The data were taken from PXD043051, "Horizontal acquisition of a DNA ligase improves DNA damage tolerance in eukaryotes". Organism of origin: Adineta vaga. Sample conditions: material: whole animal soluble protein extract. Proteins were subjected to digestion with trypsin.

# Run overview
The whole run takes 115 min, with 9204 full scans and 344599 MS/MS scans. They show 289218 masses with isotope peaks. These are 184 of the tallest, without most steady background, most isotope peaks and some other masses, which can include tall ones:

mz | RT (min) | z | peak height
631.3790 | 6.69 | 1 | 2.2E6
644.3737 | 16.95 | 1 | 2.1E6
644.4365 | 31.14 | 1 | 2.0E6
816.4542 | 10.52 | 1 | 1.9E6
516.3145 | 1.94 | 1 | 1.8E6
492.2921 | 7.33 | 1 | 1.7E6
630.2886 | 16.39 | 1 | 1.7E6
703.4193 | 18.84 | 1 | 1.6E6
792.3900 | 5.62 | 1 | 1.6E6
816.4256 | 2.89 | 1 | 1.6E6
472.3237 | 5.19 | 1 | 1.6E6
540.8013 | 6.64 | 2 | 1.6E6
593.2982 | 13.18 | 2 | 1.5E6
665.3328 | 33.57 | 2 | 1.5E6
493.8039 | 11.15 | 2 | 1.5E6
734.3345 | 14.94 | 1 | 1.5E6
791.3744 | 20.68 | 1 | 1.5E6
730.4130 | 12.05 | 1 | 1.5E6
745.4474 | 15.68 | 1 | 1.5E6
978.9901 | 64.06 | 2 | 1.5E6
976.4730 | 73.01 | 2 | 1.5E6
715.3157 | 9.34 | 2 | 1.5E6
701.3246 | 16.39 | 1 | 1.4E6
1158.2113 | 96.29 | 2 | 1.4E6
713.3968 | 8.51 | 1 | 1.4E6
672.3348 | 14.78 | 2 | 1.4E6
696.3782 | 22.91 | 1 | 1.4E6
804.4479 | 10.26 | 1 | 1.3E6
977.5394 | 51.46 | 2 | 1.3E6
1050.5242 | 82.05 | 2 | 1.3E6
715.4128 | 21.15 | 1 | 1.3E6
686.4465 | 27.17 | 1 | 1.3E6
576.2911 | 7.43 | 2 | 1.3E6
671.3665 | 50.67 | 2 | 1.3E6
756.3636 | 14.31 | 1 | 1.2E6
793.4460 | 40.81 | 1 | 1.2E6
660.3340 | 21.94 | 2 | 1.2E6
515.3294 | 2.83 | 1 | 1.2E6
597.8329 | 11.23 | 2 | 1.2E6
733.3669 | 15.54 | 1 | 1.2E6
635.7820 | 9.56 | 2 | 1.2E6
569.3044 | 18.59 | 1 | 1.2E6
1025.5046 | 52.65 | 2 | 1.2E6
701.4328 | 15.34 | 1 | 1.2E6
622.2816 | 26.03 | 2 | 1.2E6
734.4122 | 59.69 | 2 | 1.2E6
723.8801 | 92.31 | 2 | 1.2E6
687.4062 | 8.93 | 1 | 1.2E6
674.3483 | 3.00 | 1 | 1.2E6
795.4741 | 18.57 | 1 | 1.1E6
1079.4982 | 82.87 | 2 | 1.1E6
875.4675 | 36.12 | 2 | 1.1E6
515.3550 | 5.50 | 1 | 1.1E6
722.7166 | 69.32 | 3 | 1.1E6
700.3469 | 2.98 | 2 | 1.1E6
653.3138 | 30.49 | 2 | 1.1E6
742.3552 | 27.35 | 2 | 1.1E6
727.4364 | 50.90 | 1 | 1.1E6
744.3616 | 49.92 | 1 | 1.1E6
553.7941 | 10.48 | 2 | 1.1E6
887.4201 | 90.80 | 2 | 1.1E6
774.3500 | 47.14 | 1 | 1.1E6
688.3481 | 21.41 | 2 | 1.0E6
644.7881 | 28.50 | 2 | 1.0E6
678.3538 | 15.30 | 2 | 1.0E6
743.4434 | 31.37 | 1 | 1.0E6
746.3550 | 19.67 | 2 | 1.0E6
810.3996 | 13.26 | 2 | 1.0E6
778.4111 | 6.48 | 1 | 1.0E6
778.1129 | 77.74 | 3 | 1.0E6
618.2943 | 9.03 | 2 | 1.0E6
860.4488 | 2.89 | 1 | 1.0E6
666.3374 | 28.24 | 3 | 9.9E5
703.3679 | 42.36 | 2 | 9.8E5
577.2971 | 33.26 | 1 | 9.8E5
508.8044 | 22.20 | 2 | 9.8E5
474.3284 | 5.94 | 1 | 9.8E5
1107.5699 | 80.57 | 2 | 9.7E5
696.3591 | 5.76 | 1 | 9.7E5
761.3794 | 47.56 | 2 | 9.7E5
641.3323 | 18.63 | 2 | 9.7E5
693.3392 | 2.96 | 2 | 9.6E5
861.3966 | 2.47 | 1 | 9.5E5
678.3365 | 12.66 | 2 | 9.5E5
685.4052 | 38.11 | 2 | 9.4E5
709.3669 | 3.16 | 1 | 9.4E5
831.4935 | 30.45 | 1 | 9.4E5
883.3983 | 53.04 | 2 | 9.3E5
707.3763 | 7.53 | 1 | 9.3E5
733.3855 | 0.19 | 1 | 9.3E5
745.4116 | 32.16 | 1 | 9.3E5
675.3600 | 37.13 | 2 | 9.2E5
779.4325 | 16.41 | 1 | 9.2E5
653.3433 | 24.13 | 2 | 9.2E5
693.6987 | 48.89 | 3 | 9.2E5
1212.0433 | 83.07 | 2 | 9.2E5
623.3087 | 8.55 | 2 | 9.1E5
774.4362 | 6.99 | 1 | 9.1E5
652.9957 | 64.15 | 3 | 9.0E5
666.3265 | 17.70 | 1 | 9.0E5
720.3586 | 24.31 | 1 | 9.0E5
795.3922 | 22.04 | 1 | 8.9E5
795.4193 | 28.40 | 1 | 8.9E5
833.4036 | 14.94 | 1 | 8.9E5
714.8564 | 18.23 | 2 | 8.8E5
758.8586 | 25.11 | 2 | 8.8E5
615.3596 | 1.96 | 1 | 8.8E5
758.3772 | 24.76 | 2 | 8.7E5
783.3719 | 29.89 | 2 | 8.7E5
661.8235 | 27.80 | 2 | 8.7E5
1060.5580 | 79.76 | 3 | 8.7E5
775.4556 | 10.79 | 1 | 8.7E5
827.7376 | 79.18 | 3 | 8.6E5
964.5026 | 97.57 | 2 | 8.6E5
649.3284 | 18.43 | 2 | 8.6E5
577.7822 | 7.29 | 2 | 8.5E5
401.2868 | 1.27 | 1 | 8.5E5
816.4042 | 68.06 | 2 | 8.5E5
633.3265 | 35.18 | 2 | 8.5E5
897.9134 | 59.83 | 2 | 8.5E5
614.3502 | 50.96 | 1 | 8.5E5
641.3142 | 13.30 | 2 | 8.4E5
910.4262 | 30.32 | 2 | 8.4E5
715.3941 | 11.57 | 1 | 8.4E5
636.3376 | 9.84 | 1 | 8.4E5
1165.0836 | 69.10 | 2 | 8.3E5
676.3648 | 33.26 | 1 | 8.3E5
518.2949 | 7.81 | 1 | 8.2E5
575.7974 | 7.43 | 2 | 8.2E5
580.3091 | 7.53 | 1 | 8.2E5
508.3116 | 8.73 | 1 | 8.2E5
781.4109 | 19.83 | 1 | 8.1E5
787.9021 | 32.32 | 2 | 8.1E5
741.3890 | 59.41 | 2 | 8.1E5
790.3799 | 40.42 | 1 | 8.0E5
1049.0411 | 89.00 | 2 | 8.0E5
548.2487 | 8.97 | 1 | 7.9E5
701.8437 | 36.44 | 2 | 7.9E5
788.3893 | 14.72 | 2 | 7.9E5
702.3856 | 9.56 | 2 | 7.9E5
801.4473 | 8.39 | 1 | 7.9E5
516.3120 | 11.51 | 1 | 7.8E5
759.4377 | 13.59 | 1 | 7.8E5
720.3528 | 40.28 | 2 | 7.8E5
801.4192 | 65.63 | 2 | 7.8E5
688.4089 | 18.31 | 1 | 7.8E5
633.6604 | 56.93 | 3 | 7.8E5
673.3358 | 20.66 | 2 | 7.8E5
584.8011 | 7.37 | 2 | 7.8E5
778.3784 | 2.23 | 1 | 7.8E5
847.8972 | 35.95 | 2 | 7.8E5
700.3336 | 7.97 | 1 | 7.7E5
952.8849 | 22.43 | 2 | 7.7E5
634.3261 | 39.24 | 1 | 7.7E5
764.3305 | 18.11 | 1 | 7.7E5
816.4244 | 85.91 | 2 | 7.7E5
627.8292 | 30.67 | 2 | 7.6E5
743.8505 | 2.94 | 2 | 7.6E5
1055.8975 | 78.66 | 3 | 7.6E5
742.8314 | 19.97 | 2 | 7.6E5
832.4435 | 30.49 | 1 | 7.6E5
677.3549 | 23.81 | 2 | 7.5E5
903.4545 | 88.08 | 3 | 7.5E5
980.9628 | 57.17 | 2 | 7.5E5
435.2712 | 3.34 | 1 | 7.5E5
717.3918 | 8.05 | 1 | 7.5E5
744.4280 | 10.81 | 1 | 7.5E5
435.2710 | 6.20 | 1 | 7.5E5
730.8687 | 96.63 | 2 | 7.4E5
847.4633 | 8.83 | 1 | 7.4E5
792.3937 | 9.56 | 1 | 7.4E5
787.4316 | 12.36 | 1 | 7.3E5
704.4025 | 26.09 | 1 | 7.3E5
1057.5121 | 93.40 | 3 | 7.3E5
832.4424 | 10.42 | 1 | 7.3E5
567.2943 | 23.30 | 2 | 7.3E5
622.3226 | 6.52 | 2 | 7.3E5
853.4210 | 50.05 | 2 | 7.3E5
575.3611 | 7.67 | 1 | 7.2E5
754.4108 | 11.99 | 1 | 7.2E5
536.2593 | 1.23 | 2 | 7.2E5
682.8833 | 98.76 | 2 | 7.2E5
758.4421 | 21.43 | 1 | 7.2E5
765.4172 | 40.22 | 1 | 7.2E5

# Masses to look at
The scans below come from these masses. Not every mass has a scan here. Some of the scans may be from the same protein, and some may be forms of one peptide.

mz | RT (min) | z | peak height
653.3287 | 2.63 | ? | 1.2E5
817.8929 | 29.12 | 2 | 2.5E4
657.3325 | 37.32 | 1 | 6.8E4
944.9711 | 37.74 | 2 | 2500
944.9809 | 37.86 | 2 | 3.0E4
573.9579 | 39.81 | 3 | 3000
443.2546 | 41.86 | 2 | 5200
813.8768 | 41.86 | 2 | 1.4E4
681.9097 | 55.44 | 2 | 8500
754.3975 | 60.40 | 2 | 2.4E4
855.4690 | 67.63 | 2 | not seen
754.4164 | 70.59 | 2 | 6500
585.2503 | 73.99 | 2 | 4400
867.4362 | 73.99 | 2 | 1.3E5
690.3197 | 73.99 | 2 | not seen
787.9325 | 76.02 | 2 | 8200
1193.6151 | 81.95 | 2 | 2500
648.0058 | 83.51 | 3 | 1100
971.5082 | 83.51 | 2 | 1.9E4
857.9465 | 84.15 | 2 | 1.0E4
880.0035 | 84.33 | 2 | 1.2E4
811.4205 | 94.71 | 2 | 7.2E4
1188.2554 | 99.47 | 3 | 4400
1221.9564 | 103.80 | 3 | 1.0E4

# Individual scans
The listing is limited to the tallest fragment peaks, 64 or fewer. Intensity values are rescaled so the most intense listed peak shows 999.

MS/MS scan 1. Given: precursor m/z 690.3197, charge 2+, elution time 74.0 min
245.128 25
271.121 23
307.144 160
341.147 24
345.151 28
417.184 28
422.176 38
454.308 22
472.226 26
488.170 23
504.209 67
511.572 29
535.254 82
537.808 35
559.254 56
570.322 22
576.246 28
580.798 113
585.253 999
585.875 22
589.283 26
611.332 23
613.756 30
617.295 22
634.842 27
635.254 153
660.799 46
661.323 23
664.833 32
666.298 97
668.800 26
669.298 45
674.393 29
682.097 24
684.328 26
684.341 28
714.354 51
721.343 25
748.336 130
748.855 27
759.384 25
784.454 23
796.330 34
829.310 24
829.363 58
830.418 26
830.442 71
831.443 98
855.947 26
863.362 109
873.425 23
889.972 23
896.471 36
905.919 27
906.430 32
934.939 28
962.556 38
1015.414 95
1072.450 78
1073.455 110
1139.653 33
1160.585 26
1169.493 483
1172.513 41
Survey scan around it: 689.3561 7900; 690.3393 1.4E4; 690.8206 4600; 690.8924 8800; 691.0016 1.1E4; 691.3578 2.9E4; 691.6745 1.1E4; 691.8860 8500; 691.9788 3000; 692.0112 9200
What it could be:
- PIPGGEYMLDC(+57.02)K: 99%
Protein: Peptidase A1 domain-containing protein (EDS130_LOCUS12124, A0A814CN58, Adineta ricciae)
Fragment ions:
- y10++, 585.253
- y10+, 1169.493
- y2+, 307.144
- internal PGGEYM, 635.254
- y5+, 666.298
- y8+, 1015.414
- y4+, 535.254
- y9+, 1072.450
- internal PGGEY, 504.209
- y6+, 829.363
- b7+, 714.354
- y3+, 422.176
- y10-H2O++, 576.246
- internal PGGE, 341.147

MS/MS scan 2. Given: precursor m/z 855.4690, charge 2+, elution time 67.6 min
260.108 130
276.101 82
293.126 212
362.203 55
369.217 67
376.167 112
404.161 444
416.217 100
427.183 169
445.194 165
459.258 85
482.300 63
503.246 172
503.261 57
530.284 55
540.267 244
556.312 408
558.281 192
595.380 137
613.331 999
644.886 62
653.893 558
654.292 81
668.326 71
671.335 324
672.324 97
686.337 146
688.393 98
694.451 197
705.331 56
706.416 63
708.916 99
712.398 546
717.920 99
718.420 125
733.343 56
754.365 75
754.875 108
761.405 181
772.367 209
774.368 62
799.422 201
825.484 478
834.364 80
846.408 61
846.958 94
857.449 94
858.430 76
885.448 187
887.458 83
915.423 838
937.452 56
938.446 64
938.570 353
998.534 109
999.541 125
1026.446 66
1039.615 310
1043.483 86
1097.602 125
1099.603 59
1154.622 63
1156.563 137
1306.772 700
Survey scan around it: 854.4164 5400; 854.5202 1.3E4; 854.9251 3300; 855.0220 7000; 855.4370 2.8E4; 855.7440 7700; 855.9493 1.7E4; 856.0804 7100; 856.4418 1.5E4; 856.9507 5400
What it could be:
- SGMQPGLTLIVGPPGTGK: 99%
Protein: RNA helicase aquarius (EDS130_LOCUS12455, A0A813S4N4, Adineta ricciae)
Fragment ions:
- y7+, 613.331
- y14+, 1306.772
- y14++, 653.893
- y8+, 712.398
- y9+, 825.484
- b4+, 404.161
- y6+, 556.312
- y10+, 938.570
- y11+, 1039.615
- b8+, 772.367
- b9+, 885.448
- internal PGLTLI, 595.380
- internal MQ, 260.108
- y15++ isotope, 718.420
- b11+, 1097.602
- b10+ isotope, 999.541
- a4+, 376.167
- b10+, 998.534
- y15++, 717.920
- y15-H2O++, 708.916
- prec-NH3++, 846.958
- y5+, 459.258
- b3+, 276.101
- b7-NH3+, 654.292
- b8-H2O+, 754.365
- internal PGLTL, 482.300
- b12+, 1154.622
- y14-H2O++, 644.886
- y4+, 362.203

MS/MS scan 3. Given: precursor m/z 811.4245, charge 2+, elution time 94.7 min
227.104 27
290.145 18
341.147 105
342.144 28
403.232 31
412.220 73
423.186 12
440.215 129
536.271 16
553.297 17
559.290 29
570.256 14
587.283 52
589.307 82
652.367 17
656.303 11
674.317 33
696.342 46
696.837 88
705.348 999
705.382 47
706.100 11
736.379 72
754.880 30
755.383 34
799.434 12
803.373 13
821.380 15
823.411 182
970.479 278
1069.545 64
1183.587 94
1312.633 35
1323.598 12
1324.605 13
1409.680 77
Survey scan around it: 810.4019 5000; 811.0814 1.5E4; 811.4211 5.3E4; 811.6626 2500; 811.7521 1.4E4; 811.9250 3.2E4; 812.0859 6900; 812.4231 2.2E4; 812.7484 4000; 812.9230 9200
What it could be: not identified

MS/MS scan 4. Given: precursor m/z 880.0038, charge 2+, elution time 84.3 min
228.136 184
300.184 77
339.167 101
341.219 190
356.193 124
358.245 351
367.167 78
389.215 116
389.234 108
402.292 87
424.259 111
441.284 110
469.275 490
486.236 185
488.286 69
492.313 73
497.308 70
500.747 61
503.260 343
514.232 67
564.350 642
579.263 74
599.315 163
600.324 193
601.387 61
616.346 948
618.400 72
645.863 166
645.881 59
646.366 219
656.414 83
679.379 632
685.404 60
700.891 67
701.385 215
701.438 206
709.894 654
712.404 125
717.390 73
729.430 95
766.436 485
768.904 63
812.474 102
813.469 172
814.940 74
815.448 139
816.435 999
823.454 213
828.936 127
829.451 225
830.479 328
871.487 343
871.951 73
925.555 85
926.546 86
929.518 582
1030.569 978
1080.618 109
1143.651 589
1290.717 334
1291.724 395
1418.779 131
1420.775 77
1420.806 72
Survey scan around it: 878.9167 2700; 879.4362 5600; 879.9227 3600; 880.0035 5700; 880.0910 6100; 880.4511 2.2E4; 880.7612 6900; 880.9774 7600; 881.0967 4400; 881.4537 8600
What it could be:
- LNLQFLTLHDYLLR: 99%
Protein: RNA helicase aquarius (EDS130_LOCUS12455, A0A813S4N4, Adineta ricciae)
Fragment ions:
- y6+, 816.435
- y8+, 1030.569
- b5+, 616.346
- y11++, 709.894
- y4+, 564.350
- y5+, 679.379
- y9+, 1143.651
- y7+, 929.518
- b4+, 469.275
- y12++, 766.436
- y10+ isotope, 1291.724
- internal NLQF, 503.260
- prec-NH3++, 871.487
- y10+, 1290.717
- b7+, 830.479
- y10++ isotope, 646.366
- y11-NH3++, 701.385
- y13++, 823.454
- a6+, 701.438
- b3+, 341.219
- b2+, 228.136
- y10++, 645.863
- b5-NH3+, 599.315
- y13-NH3++ isotope, 815.448
- y11+, 1418.779
- b6-NH3+, 712.404
- internal NLQ, 356.193
- internal LQF, 389.215
- a4+, 441.284
- b9+, 1080.618
- b7-H2O+, 812.474
- b6+, 729.430
- b8-NH3+, 926.546
- b8-H2O+, 925.555
- y13-NH3++, 814.940
- y11-H2O++, 700.891

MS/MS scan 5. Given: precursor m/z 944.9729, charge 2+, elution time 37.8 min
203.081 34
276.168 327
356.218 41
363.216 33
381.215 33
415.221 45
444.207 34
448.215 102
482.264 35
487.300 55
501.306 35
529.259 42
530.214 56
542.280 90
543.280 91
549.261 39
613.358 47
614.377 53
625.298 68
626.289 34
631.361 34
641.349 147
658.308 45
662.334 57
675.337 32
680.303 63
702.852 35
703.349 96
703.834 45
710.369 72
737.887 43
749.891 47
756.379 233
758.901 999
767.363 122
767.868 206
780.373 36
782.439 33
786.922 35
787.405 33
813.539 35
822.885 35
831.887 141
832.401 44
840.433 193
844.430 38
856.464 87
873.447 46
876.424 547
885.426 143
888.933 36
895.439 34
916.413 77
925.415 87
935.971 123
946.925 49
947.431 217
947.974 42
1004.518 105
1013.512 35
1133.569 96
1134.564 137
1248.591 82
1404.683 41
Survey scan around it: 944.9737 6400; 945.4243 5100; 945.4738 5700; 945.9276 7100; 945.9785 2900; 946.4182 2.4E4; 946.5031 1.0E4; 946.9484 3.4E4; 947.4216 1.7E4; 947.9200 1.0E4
What it could be:
- VIE(+14.02)EGVDEKPVMTGDTR: 55%
Protein: a variant or close relative of RNA helicase aquarius (EDS130_LOCUS12455, A0A813S4N4, Adineta ricciae), if the peptide is right
Fragment ions:
- y8+, 876.424
- y2+, 276.168
- b7+, 756.379
- y14++ isotope, 767.868
- b6+, 641.349
- b8+, 885.426
- prec-H2O++, 935.971
- y14++, 767.363
- y9+, 1004.518
- y4+, 448.215
- y10+, 1133.569
- b5+, 542.280
- y11+, 1248.591
- y6+, 680.303
- b12-NH3++, 662.334
- a6+, 613.358
- b3+, 356.218
- y13+, 1404.683
- y5+, 549.261
- y13++, 702.852
- b9+, 1013.512
- y16++, 895.439

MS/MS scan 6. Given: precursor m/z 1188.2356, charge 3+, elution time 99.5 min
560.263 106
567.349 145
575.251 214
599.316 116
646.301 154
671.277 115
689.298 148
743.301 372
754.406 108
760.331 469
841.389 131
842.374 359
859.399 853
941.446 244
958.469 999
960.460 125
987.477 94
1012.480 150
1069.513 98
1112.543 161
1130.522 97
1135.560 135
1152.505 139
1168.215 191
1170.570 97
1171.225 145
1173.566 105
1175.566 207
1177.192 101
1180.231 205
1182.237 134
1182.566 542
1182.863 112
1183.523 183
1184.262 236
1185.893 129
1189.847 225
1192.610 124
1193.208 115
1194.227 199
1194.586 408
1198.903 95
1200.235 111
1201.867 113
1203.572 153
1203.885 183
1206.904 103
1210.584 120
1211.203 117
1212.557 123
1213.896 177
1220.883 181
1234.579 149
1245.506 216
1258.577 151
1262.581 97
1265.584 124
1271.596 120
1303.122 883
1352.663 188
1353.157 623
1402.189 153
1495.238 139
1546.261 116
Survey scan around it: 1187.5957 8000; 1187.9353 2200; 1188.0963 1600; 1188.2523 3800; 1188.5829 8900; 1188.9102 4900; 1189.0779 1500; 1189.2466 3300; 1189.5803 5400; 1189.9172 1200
What it could be:
- DLMNTNAVVPDWLQDLILGYGDPASAHYTNMK: 60%
Protein: a variant or close relative of RNA helicase aquarius (EDS130_LOCUS12455, A0A813S4N4, Adineta ricciae), if the peptide is right
Fragment ions:
- b9+, 958.469
- y23++, 1303.122
- b8+, 859.399
- prec-NH3+++, 1182.566
- b7+, 760.331
- b7-NH3+, 743.301
- b8-NH3+, 842.374
- b9-NH3+, 941.446
- b5+, 575.251
- y24++, 1352.663
- y12++, 646.301
- y25++, 1402.189
- b6+, 689.298
- prec-H2O+++, 1182.237
- b8-H2O+, 841.389
- b6-H2O+, 671.277
- y10++, 560.263

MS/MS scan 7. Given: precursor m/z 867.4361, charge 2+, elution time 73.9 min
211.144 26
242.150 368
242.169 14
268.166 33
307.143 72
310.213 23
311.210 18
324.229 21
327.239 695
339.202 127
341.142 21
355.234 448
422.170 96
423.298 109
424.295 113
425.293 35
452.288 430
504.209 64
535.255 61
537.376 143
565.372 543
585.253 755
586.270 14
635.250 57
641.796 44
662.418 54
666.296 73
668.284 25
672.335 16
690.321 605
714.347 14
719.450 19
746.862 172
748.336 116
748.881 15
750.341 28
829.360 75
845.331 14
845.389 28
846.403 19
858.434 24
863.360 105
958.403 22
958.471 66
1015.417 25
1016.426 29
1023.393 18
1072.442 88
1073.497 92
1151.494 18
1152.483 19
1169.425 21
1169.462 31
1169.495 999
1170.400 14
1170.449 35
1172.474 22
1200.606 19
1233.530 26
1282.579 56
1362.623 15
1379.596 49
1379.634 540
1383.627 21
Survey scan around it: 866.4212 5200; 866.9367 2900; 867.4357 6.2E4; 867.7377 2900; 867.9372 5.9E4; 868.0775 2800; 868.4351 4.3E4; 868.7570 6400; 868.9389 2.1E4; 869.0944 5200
Against scan 1, this peptide measures about 354.23 Da heavier. The peaks in common include that scan's y3+, y4+, y5+, y6+, y8+, y9+, y10+ and y10++.
What it could be:
- LGAIPIPGGEYMLDC(+57.02)K: 99%
Protein: Peptidase A1 domain-containing protein (EDS130_LOCUS12124, A0A814CN58, Adineta ricciae)
Fragment ions:
- y10+, 1169.495
- y10++, 585.253
- a4+, 327.239
- y12++, 690.321
- b6+, 565.372
- y12+, 1379.634
- b4+, 355.234
- b5+, 452.288
- b3+, 242.150
- y13++, 746.862
- a6+, 537.376
- internal GAIP, 339.202
- a5+, 424.295
- y3+, 422.170
- y9+, 1072.442
- y6+, 829.360
- y5+, 666.296
- y2+, 307.143
- internal PGGEY, 504.209
- y4+, 535.255
- internal PGGEYM, 635.250
- y11+, 1282.579
- b7+, 662.418
- y11++, 641.796
- internal IPG, 268.166
- y8+ isotope, 1016.426
- internal IP, 211.144
- y8+, 1015.417
- prec-H2O++, 858.434
- y7+, 958.403
- internal IPI, 324.229
- b8+, 719.450
- y10-H2O+, 1151.494

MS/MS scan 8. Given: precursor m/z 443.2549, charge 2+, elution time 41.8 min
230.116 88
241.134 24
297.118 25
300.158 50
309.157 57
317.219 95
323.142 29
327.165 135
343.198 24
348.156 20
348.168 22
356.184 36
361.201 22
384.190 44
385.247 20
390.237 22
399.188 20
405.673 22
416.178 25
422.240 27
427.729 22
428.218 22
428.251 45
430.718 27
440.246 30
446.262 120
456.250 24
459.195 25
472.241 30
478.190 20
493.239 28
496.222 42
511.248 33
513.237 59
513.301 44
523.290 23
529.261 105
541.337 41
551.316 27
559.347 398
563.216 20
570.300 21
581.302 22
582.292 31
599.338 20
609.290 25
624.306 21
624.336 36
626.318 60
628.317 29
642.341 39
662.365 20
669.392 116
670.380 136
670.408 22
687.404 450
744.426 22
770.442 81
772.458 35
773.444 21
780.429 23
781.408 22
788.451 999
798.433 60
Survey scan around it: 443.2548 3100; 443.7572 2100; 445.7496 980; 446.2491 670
What it could be:
- PTQIEGIK: 99%
Protein: RNA helicase aquarius (EDS130_LOCUS12455, A0A813S4N4, Adineta ricciae)
Fragment ions:
- y7+, 788.451
- y6+, 687.404
- y5+, 559.347
- y6-NH3+, 670.380
- b3+, 327.165
- y4+, 446.262
- y6-H2O+, 669.392
- y3+, 317.219
- internal TQ, 230.116
- y7-H2O+, 770.442
- b6+, 626.318
- b3-H2O+, 309.157
- internal IEG, 300.158
- y4-H2O+, 428.251
- y5-H2O+, 541.337
- internal TQIE, 472.241
- b4+, 440.246
- b4-H2O+, 422.240
- b6-NH3+, 609.290
- internal TQI, 343.198
- internal QIEG, 428.218

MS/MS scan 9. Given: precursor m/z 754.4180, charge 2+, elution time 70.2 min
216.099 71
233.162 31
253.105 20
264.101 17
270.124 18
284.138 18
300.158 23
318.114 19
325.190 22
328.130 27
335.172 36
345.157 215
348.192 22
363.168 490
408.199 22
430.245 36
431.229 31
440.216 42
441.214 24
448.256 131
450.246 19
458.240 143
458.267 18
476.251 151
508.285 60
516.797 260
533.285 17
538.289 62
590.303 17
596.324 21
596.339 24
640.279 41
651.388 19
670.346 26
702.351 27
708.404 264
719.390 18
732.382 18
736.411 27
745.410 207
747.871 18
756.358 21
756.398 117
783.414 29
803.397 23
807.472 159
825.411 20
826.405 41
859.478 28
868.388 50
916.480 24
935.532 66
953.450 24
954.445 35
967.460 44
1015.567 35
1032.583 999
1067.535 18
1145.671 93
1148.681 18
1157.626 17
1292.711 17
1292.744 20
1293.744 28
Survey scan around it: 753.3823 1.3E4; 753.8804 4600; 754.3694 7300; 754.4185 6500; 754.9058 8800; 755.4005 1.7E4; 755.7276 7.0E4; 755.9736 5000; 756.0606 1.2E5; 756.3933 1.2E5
What it could be:
- QSFIPQVGLTYVR: 99%
Protein: RNA helicase aquarius (EDS130_LOCUS12455, A0A813S4N4, Adineta ricciae)
Fragment ions:
- y9+, 1032.583
- b3+, 363.168
- y6+, 708.404
- y9++, 516.797
- b3-H2O+, 345.157
- prec-H2O++, 745.410
- y7+, 807.472
- b4+, 476.251
- b4-H2O+, 458.240
- a4+, 448.256
- y10+, 1145.671
- b2+, 216.099
- y8+, 935.532
- y9-NH3++, 508.285
- a3+, 335.172
- y9-NH3+, 1015.567
- b7-NH3+, 783.414
- y11+ isotope, 1293.744
- internal PQVGLT, 596.339
- internal PQV, 325.190
- internal SFI, 348.192
- y11+, 1292.744
- y5+, 651.388

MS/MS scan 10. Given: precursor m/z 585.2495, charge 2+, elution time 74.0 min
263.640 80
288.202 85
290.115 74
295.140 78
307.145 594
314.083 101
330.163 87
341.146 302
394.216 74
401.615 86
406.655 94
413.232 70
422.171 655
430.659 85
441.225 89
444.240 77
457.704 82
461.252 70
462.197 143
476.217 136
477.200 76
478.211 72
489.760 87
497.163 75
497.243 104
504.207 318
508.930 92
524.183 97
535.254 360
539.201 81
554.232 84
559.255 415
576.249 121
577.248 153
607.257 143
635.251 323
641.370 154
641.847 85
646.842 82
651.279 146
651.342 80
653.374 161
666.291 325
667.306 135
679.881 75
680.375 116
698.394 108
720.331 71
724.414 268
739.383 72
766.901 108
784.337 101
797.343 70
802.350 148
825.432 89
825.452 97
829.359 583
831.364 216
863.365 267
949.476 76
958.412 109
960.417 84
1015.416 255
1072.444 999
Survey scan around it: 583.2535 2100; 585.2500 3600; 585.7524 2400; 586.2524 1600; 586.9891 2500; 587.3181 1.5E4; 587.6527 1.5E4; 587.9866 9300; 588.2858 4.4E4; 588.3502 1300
Relative to scan 1, this peptide measures about 210.14 Da lighter. Shared peaks include scan 1's y2+, y3+, y4+, y5+, y6+, y8+ and y9+. Shifted by that mass: scan 1's b7+ to 504.207 (b5+ here).
What it could be:
- PGGEYMLDC(+57.02)K: 99%
Protein: Peptidase A1 domain-containing protein (EDS130_LOCUS12124, A0A814CN58, Adineta ricciae)
Fragment ions:
- y9+, 1072.444
- y3+, 422.171
- y2+, 307.145
- y6+, 829.359
- y4+, 535.254
- y5+, 666.291
- b6+, 635.251
- b5+, 504.207
- b4+, 341.146
- b8+, 863.365
- y8+, 1015.416
- a6+, 607.257
- a5+, 476.217
- prec-H2O++, 576.249
- y7+, 958.412
- y2-NH3+, 290.115

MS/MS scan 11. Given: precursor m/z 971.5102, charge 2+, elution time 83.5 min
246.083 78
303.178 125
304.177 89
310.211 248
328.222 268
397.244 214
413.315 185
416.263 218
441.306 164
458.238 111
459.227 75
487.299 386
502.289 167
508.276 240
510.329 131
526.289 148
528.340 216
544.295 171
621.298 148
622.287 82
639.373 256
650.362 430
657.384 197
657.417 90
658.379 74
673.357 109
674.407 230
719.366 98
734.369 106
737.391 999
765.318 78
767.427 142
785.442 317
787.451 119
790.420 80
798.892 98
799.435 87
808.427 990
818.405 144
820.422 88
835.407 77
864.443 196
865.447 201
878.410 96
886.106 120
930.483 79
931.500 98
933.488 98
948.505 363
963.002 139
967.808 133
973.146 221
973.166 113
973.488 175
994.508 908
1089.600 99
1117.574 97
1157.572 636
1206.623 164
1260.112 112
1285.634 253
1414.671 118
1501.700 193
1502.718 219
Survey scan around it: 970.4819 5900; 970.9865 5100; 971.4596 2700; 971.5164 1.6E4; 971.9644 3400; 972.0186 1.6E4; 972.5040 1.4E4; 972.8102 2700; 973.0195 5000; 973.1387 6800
What it could be:
- ITLLSEQYWASYALQR: 99%
Protein: RNA helicase aquarius (EDS130_LOCUS12455, A0A813S4N4, Adineta ricciae)
Fragment ions:
- y6+, 737.391
- y7+, 808.427
- y8+, 994.508
- y9+, 1157.572
- y5+, 650.362
- y4+, 487.299
- b8+, 948.505
- b7+, 785.442
- b3+, 328.222
- b6-H2O+, 639.373
- y10+, 1285.634
- b3-H2O+, 310.211
- y3+, 416.263
- b5+, 528.340
- b6+, 657.384
- y14++, 864.443
- y12+, 1501.700
- a4+, 413.315
- b4+, 441.306
- b7-H2O+, 767.427
- prec-NH3++, 963.002
- b5-H2O+, 510.329
- y2+, 303.178
- y11+, 1414.671
- y13-H2O++, 798.892
- b9-NH3+, 1117.574
- y7-H2O+, 790.420
- b8-H2O+, 930.483

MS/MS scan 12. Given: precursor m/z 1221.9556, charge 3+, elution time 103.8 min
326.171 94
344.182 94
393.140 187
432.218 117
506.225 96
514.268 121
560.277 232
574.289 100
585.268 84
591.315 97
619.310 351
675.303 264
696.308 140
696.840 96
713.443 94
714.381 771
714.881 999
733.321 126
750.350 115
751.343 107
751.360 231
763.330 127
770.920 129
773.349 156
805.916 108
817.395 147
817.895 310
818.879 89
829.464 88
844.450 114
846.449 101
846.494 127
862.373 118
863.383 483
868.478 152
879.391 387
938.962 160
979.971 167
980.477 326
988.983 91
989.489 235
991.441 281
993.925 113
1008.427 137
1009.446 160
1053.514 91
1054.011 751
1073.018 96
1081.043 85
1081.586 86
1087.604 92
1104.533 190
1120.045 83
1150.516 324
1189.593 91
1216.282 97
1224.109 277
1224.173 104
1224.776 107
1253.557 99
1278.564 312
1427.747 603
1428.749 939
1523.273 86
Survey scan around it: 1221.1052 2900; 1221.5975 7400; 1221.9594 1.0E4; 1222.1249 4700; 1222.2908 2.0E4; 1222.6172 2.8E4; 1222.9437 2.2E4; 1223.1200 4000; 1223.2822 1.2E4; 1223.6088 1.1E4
What it could be:
- YDNILMEEAAQILEIETFIPLLLQTSDQQER: 99%
Protein: a variant or close relative of RNA helicase aquarius (EDS130_LOCUS12455, A0A813S4N4, Adineta ricciae)
Fragment ions:
- y12++ isotope, 714.881
- y12+ isotope, 1428.749
- y12++, 714.381
- y12+, 1427.747
- y7+, 863.383
- b7+, 879.391
- b5+, 619.310
- b10+, 1150.516
- b11+, 1278.564
- y8+, 991.441
- y5+, 675.303
- y4+, 560.277
- y9+, 1104.533
- b3+, 393.140
- b8+, 1008.427
- y13++, 770.920
- b6-NH3+, 733.321
- b7-NH3+, 862.373
- y3+, 432.218
- b6+, 750.350
- y14++, 844.450
- a5+, 591.315
- prec-NH3+++, 1216.282
- b4+, 506.225
- internal IET-H2O, 326.171
- internal IET, 344.182
- y26++, 1523.273

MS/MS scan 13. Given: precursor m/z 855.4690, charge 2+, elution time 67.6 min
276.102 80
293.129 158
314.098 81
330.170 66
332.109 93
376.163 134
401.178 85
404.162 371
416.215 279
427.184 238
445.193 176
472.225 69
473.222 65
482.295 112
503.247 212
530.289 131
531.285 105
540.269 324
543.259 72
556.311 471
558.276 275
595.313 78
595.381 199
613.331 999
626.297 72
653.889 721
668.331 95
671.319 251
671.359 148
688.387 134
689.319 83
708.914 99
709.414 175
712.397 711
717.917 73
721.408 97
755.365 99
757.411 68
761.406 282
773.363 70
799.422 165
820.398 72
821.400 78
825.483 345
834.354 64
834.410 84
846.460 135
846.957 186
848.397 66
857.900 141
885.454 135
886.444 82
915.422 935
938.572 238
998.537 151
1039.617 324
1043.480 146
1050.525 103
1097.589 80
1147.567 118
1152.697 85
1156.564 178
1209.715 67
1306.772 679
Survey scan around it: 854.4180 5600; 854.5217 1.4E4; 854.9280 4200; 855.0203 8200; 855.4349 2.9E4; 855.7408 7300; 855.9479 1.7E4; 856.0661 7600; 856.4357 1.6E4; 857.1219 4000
The same precursor as scan 2 and at about the same time. The peaks in common include that scan's y7+, y8+, y9+, y10+, y11+, y14+, y14++ and y15++.
What it could be:
- SGMQPGLTLIVGPPGTGK: 99%
Protein: RNA helicase aquarius (EDS130_LOCUS12455, A0A813S4N4, Adineta ricciae)
Fragment ions:
- y7+, 613.331
- y14++, 653.889
- y8+, 712.397
- y14+, 1306.772
- y6+, 556.311
- b4+, 404.162
- y9+, 825.483
- y11+, 1039.617
- b7+, 671.319
- y10+, 938.572
- internal PGLTLI, 595.381
- prec-NH3++, 846.957
- y15-NH3++, 709.414
- b10+, 998.537
- b9+, 885.454
- prec-H2O++, 846.460
- a4+, 376.163
- internal PGLTL, 482.295
- y15-H2O++, 708.914
- y12+, 1152.697
- b3+, 276.102
- b11+, 1097.589
- y7-H2O+, 595.313
- y15++, 717.917
- y13+, 1209.715

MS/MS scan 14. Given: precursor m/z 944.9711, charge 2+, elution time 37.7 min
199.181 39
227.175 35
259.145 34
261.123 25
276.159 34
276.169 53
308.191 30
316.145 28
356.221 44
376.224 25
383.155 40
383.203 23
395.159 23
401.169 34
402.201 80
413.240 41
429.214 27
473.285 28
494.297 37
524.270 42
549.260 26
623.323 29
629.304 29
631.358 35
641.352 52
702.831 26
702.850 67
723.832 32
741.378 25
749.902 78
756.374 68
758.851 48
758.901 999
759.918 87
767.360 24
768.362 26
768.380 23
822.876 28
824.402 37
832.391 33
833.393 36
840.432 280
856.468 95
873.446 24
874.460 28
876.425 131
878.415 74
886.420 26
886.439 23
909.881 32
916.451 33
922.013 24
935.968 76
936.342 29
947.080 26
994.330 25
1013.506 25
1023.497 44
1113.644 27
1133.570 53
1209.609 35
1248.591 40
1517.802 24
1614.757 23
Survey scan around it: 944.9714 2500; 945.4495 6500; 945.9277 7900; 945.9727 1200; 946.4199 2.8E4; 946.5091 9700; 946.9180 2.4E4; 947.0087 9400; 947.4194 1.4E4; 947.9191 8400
What it could be:
- VIE(+14.02)EGVDEKPVMTGDTR: 30%
Protein: a variant or close relative of RNA helicase aquarius (EDS130_LOCUS12455, A0A813S4N4, Adineta ricciae), if the peptide is right
Fragment ions:
- y8+, 876.425
- prec-H2O++, 935.968
- b7+, 756.374
- y13++, 702.850
- y2+, 276.169
- y10+, 1133.570
- b6+, 641.352
- y14-NH3++, 758.851
- b3+, 356.221
- b5-H2O+, 524.270
- y11+, 1248.591
- y2-NH3+, 259.145
- internal EGVD, 401.169
- internal PVMT, 429.214
- y5+, 549.260
- b9+, 1013.506
- y14++, 767.360
- y16-H2O++, 886.439

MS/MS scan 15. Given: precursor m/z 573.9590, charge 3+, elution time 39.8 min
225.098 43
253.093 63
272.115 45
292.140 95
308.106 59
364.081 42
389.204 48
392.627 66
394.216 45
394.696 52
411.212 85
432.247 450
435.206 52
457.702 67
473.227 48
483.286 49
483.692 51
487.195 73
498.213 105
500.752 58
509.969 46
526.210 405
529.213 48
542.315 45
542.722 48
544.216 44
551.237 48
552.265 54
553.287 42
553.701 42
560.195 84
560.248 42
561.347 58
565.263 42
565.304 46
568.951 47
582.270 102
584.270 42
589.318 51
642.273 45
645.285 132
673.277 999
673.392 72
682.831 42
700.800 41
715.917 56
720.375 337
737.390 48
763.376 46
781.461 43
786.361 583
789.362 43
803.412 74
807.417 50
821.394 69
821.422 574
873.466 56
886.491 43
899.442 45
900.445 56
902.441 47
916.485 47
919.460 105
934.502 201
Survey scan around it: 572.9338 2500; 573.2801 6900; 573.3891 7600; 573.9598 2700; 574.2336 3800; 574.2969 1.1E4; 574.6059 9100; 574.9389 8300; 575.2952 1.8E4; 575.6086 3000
What it could be:
- HDIC(+57.02)FLITC(+57.02)KPSTK: 99%
Protein: a variant or close relative of RNA helicase aquarius (EDS130_LOCUS12455, A0A813S4N4, Adineta ricciae)
Fragment ions:
- b5+, 673.277
- b6+, 786.361
- y7+, 821.422
- y4+, 432.247
- b4+, 526.210
- y6+, 720.375
- y8+, 934.502
- a5+, 645.285
- a4+, 498.213
- y7++, 411.212
- y7-H2O+, 803.412
- b2+, 253.093
- internal C(+57.02)F, 308.106
- b8++, 500.752
- y10-NH3++, 589.318
- y8-H2O+, 916.485
- b7+, 899.442
- a2+, 225.098

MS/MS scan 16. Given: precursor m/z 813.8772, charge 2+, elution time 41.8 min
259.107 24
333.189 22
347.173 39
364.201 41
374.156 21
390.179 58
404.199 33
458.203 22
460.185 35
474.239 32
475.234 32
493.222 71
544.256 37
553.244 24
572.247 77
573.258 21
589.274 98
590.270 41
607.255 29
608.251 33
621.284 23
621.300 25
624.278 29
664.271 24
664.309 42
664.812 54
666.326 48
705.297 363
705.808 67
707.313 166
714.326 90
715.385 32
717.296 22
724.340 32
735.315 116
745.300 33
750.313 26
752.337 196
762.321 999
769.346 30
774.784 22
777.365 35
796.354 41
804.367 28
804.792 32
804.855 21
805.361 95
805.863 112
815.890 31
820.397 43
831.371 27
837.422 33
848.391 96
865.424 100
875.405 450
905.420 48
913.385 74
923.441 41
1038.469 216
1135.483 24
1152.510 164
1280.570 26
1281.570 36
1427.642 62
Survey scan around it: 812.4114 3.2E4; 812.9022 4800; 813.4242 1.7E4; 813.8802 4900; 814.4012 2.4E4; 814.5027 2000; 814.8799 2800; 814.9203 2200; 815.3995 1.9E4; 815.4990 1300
What it could be:
- AQFQNYLGPDC(+57.02)TGR: 99%
Protein: Uncharacterized protein (EDS130_LOCUS19524, A0A814NEZ3, Adineta ricciae)
Fragment ions:
- y7+, 762.321
- y8+, 875.405
- y6+, 705.297
- y9+, 1038.469
- b6+, 752.337
- y10+, 1152.510
- b6-NH3+, 735.315
- prec-NH3++ isotope, 805.863
- b7+, 865.424
- b5+, 589.274
- b7-NH3+, 848.391
- prec-NH3++, 805.361
- y12++, 714.326
- b5-NH3+, 572.247
- y4+, 493.222
- y12-NH3++, 705.808
- y12+, 1427.642
- internal FQN, 390.179
- b8-NH3+, 905.420
- b3+, 347.173
- y11+ isotope, 1281.570
- y7-NH3+, 745.300
- a7+, 837.422
- y5+, 608.251
- a6+, 724.340
- b4+, 475.234
- y13-H2O++, 769.346
- y11+, 1280.570
- y10-NH3+, 1135.483
- internal FQNY, 553.244
- y3+, 333.189
- b4-NH3+, 458.203

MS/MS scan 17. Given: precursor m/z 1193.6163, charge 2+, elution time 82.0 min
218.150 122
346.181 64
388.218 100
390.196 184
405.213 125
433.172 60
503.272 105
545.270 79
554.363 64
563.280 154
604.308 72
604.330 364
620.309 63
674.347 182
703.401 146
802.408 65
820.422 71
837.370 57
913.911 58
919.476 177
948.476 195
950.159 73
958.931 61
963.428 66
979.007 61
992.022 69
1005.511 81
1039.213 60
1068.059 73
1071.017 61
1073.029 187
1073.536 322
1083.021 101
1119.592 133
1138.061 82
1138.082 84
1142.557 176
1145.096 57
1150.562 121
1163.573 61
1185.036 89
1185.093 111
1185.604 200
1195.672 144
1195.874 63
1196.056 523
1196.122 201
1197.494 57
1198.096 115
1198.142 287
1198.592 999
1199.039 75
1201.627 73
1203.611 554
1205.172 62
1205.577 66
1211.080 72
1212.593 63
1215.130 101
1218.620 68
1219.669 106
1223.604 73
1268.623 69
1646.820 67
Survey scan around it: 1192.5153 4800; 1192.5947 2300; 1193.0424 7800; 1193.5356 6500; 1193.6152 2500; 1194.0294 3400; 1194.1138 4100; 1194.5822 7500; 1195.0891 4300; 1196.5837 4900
What it could be:
- IQYGTGSLQGYVSIDTVTIGDAK: 99%
Protein: Peptidase A1 domain-containing protein (EDS130_LOCUS12124, A0A814CN58, Adineta ricciae)
Fragment ions:
- y6+, 604.330
- y21++ isotope, 1073.536
- prec-NH3++ isotope, 1185.604
- b9+, 948.476
- y21++, 1073.029
- y4+, 390.196
- y9+, 919.476
- b5+, 563.280
- y7+, 703.401
- y11+, 1119.592
- b3+, 405.213
- y2+, 218.150
- b11-H2O+, 1150.562
- prec-NH3++, 1185.093
- b10+, 1005.511
- b5-H2O+, 545.270
- y12-NH3+, 1201.627
- b8+, 820.422
- b8-H2O+, 802.408
- b6+, 620.309

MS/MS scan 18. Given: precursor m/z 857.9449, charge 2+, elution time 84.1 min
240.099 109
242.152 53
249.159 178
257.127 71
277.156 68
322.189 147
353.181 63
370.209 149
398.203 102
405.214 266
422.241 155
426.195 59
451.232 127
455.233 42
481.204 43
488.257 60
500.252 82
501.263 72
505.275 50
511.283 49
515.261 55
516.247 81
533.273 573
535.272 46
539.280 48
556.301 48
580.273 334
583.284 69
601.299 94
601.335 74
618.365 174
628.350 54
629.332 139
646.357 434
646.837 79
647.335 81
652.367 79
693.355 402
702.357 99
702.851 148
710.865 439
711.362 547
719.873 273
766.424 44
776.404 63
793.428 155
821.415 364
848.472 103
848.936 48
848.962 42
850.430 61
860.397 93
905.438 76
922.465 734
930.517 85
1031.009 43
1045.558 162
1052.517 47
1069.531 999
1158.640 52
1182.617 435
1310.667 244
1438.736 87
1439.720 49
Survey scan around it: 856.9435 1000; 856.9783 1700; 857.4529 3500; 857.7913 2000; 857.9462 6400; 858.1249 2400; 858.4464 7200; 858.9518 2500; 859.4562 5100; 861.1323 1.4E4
What it could be:
- YIQQIFTQLEEFR: 99%
Protein: a variant or close relative of RNA helicase aquarius (EDS130_LOCUS12455, A0A813S4N4, Adineta ricciae)
Fragment ions:
- y8+, 1069.531
- y7+, 922.465
- b4+, 533.273
- y11-NH3++, 711.362
- y11-H2O++, 710.865
- y9+, 1182.617
- b5+, 646.357
- y5+, 693.355
- y6+, 821.415
- y4+, 580.273
- y11++, 719.873
- b3+, 405.214
- y10+, 1310.667
- a2+, 249.159
- a5+, 618.365
- b6+, 793.428
- internal IQQ, 370.209
- y2+, 322.189
- b5-NH3+, 629.332
- y3+, 451.232
- y11+, 1438.736
- y10-NH3++, 647.335
- b4-NH3+, 516.247
- y10-H2O++, 646.837
- y7-NH3+, 905.438
- internal QQ, 257.127
- b2+, 277.156
- y12++, 776.404
- b4-H2O+, 515.261
- b5-H2O+, 628.350
- internal IQ, 242.152
- a4+, 505.275
- prec-H2O++, 848.936
- y8-NH3+, 1052.517
- y8++, 535.272

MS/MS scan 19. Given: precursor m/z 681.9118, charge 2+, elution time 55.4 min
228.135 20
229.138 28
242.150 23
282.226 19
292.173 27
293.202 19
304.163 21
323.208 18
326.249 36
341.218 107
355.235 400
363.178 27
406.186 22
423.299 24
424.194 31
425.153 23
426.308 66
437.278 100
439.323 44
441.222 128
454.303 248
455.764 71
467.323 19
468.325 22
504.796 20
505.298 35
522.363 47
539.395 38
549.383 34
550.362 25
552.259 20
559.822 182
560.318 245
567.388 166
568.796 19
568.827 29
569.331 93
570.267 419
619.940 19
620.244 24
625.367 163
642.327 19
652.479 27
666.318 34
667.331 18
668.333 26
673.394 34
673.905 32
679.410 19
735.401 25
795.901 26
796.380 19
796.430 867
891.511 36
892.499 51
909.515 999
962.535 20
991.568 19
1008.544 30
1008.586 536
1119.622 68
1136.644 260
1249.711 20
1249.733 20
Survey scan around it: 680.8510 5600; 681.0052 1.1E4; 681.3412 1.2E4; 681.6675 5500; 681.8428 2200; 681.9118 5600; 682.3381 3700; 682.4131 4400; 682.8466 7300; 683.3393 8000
What it could be:
- LLQVLILEHER: 99%
Protein: RNA helicase aquarius (EDS130_LOCUS12455, A0A813S4N4, Adineta ricciae)
Fragment ions:
- y7+, 909.515
- y6+, 796.430
- y8+, 1008.586
- y4+, 570.267
- b3+, 355.235
- y9+, 1136.644
- b4+, 454.303
- y9-NH3++, 560.318
- y9-H2O++, 559.822
- b5+, 567.388
- y10++, 625.367
- y3+, 441.222
- internal LQV, 341.218
- b4-NH3+, 437.278
- y9-NH3+, 1119.622
- a4+, 426.308
- y7-NH3+, 892.499
- a5+, 539.395
- y7-H2O+, 891.511
- b5-H2O+, 549.383
- y5-NH3+, 666.318
- prec-NH3++, 673.394
- y3-NH3+, 424.194
- y9++, 568.827
- b5-NH3+, 550.362
- internal LQ, 242.150
- y2+, 304.163
- y4-H2O+, 552.259
- internal QV, 228.135
- y8++, 504.796
- y10+, 1249.733
- y8-NH3+, 991.568

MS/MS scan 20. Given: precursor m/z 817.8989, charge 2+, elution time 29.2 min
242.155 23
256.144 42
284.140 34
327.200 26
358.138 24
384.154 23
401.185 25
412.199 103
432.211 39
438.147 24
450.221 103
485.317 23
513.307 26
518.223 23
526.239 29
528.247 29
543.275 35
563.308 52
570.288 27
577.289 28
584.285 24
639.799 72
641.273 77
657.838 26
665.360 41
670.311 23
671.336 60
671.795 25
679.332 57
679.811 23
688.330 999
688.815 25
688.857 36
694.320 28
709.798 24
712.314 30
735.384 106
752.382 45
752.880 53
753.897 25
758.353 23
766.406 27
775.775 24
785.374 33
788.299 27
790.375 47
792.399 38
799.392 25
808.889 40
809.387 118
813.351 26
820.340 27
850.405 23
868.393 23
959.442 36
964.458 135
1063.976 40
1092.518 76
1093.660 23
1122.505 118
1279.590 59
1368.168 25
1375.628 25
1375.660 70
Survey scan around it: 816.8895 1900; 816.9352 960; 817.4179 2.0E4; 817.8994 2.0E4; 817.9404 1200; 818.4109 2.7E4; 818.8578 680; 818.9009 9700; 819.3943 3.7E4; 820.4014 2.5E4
What it could be:
- MKPWQNDATITSDK: 99%
Protein: RNA helicase aquarius (EDS130_LOCUS12455, A0A813S4N4, Adineta ricciae)
Fragment ions:
- y12++, 688.330
- y9+, 964.458
- prec-NH3++, 809.387
- y7+, 735.384
- y4+, 450.221
- internal PWQ, 412.199
- y10+, 1092.518
- y11++, 639.799
- y12+, 1375.660
- b5+, 671.336
- y12-H2O++, 679.332
- y13++ isotope, 752.880
- y5+, 563.308
- y13++, 752.382
- internal PW-CO, 256.144
- prec-H2O++, 808.889
- y4-H2O+, 432.211
- b4+, 543.275
- internal PW, 284.140
- b6+, 785.374
- b4-NH3+, 526.239
- internal QND, 358.138
- b10-H2O++, 584.285
- y12-NH3++, 679.811
- y8+, 850.405

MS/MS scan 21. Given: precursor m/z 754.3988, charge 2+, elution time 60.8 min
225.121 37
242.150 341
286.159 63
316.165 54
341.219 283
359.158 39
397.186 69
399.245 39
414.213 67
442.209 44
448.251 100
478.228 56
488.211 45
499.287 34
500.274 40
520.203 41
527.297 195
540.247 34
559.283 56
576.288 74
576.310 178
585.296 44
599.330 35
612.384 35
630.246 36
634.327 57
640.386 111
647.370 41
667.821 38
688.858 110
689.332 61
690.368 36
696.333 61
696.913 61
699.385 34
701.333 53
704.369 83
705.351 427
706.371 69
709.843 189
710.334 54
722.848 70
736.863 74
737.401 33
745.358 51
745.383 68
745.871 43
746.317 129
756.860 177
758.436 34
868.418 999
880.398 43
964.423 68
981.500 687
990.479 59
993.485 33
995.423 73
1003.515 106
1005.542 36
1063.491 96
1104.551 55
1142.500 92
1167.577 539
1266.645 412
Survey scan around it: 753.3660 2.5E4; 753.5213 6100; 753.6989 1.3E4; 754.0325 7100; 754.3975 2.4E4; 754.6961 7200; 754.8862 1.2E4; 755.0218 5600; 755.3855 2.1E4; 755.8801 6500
What it could be:
- IQVWLYEQATTR: 99%
Protein: Small nuclear ribonucleoprotein E (EDS130_LOCUS23133, A0A813WEB9, Adineta ricciae)
Fragment ions:
- y7+, 868.418
- y8+, 981.500
- y9+, 1167.577
- y6+, 705.351
- y10+, 1266.645
- b2+, 242.150
- b3+, 341.219
- b4+, 527.297
- y5+, 576.310
- b5+, 640.386
- y11-H2O++, 688.858
- y4+, 448.251
- internal QVW, 414.213
- y5-NH3+, 559.283
- b2-NH3+, 225.121
- a5+, 612.384

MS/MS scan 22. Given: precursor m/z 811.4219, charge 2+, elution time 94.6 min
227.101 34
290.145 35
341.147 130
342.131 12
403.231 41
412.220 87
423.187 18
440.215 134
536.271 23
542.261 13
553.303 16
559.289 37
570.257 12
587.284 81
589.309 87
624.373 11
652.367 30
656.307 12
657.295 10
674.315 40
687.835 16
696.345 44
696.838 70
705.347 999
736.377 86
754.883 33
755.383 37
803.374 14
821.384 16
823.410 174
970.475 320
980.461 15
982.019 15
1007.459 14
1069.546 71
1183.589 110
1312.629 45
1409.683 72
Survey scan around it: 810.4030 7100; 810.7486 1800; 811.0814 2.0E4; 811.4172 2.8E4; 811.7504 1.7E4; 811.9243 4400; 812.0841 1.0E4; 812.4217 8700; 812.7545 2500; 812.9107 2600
What it could be: none found

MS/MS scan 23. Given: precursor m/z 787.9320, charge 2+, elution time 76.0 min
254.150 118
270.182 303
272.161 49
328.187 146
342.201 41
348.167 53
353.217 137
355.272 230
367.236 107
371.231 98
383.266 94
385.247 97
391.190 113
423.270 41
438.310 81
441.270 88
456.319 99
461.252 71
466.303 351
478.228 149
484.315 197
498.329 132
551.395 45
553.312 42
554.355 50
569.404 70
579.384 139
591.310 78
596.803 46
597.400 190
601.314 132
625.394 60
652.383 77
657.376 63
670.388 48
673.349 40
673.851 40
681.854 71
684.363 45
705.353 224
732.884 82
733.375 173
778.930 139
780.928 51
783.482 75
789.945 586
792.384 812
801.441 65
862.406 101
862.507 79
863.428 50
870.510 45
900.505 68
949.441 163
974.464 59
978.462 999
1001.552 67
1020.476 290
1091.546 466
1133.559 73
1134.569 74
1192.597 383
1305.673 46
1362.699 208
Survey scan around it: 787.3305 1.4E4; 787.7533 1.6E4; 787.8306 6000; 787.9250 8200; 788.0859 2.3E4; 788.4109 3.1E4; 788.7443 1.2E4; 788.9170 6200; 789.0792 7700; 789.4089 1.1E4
What it could be:
- IVGLTIWSNLSSER: 99%
Protein: a variant or close relative of RNA helicase aquarius (EDS130_LOCUS12455, A0A813S4N4, Adineta ricciae)
Fragment ions:
- y8+, 978.462
- y7+, 792.384
- y9+, 1091.546
- y10+, 1192.597
- b5-H2O+, 466.303
- b3+, 270.182
- a4+, 355.272
- y6+, 705.353
- y12+, 1362.699
- b5+, 484.315
- b6+, 597.400
- y4+, 478.228
- b6-H2O+, 579.384
- prec-H2O++, 778.930
- internal GLT-H2O, 254.150
- y3+, 391.190
- a5+, 456.319
- internal VGLT, 371.231
- internal GLTI, 385.247
- b4+, 383.266
- y5+, 591.310
- b7+, 783.482
- y12++, 681.854
- a6+, 569.404
- internal GLT, 272.161
- y11+, 1305.673
- y10++, 596.803
- b8+, 870.510
- y12-NH3++ isotope, 673.851
- y12-NH3++, 673.349
Looks chimeric with: LVDLLASEADIVC(+57.02)R (2+), giving b3+ 328.187, b4+ 441.270, b5+ 554.355, b6+ 625.394, y7+ 862.406, y8+ 949.441, y9+ 1020.476, y10+ 1133.559

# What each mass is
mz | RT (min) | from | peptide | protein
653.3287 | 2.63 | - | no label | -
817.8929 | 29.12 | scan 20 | MKPWQNDATITSDK | RNA helicase aquarius (A0A813S4N4)
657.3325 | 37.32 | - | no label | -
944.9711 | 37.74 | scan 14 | VIE(+14.02)EGVDEKPVMTGDTR (only a guess) | a variant or close relative of RNA helicase aquarius (A0A813S4N4), if the peptide is right
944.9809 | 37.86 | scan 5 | VIE(+14.02)EGVDEKPVMTGDTR (uncertain) | a variant or close relative of RNA helicase aquarius (A0A813S4N4), if the peptide is right
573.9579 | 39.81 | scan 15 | HDIC(+57.02)FLITC(+57.02)KPSTK | a variant or close relative of RNA helicase aquarius (A0A813S4N4)
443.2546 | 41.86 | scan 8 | PTQIEGIK | RNA helicase aquarius (A0A813S4N4)
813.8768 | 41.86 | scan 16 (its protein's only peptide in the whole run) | AQFQNYLGPDC(+57.02)TGR | Uncharacterized protein (A0A814NEZ3) (rests on one peptide)
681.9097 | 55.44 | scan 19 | LLQVLILEHER | RNA helicase aquarius (A0A813S4N4)
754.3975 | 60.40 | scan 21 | IQVWLYEQATTR | Small nuclear ribonucleoprotein E (A0A813WEB9)
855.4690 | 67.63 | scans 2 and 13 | SGMQPGLTLIVGPPGTGK | RNA helicase aquarius (A0A813S4N4)
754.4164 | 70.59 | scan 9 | QSFIPQVGLTYVR | RNA helicase aquarius (A0A813S4N4)
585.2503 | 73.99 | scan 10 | PGGEYMLDC(+57.02)K | Peptidase A1 domain-containing protein (A0A814CN58)
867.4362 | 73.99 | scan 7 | LGAIPIPGGEYMLDC(+57.02)K | Peptidase A1 domain-containing protein (A0A814CN58)
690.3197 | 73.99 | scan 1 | PIPGGEYMLDC(+57.02)K | Peptidase A1 domain-containing protein (A0A814CN58)
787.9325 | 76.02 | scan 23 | IVGLTIWSNLSSER | a variant or close relative of RNA helicase aquarius (A0A813S4N4)
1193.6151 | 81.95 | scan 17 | IQYGTGSLQGYVSIDTVTIGDAK | Peptidase A1 domain-containing protein (A0A814CN58)
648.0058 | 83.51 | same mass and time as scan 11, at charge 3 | ITLLSEQYWASYALQR | RNA helicase aquarius (A0A813S4N4)
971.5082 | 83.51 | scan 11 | ITLLSEQYWASYALQR | RNA helicase aquarius (A0A813S4N4)
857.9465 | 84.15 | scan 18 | YIQQIFTQLEEFR | a variant or close relative of RNA helicase aquarius (A0A813S4N4)
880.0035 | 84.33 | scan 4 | LNLQFLTLHDYLLR | RNA helicase aquarius (A0A813S4N4)
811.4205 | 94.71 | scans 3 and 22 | no label | -
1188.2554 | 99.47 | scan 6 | DLMNTNAVVPDWLQDLILGYGDPASAHYTNMK (uncertain) | a variant or close relative of RNA helicase aquarius (A0A813S4N4), if the peptide is right
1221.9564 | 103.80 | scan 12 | YDNILMEEAAQILEIETFIPLLLQTSDQQER | a variant or close relative of RNA helicase aquarius (A0A813S4N4)

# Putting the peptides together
- Scans 1, 7, 10 and 17: 4 peptides of Peptidase A1 domain-containing protein (EDS130_LOCUS12124, A0A814CN58, Adineta ricciae). These scans cover residues 646-668 and 809-824 of its 925 residues.
- Scans 2, 4, 8, 9, 11, 12, 13, 15, 18, 19, 20 and 23: 11 peptides of RNA helicase aquarius (EDS130_LOCUS12455, A0A813S4N4, Adineta ricciae) or of its close relatives. Scans 5, 6 and 14 may belong here too.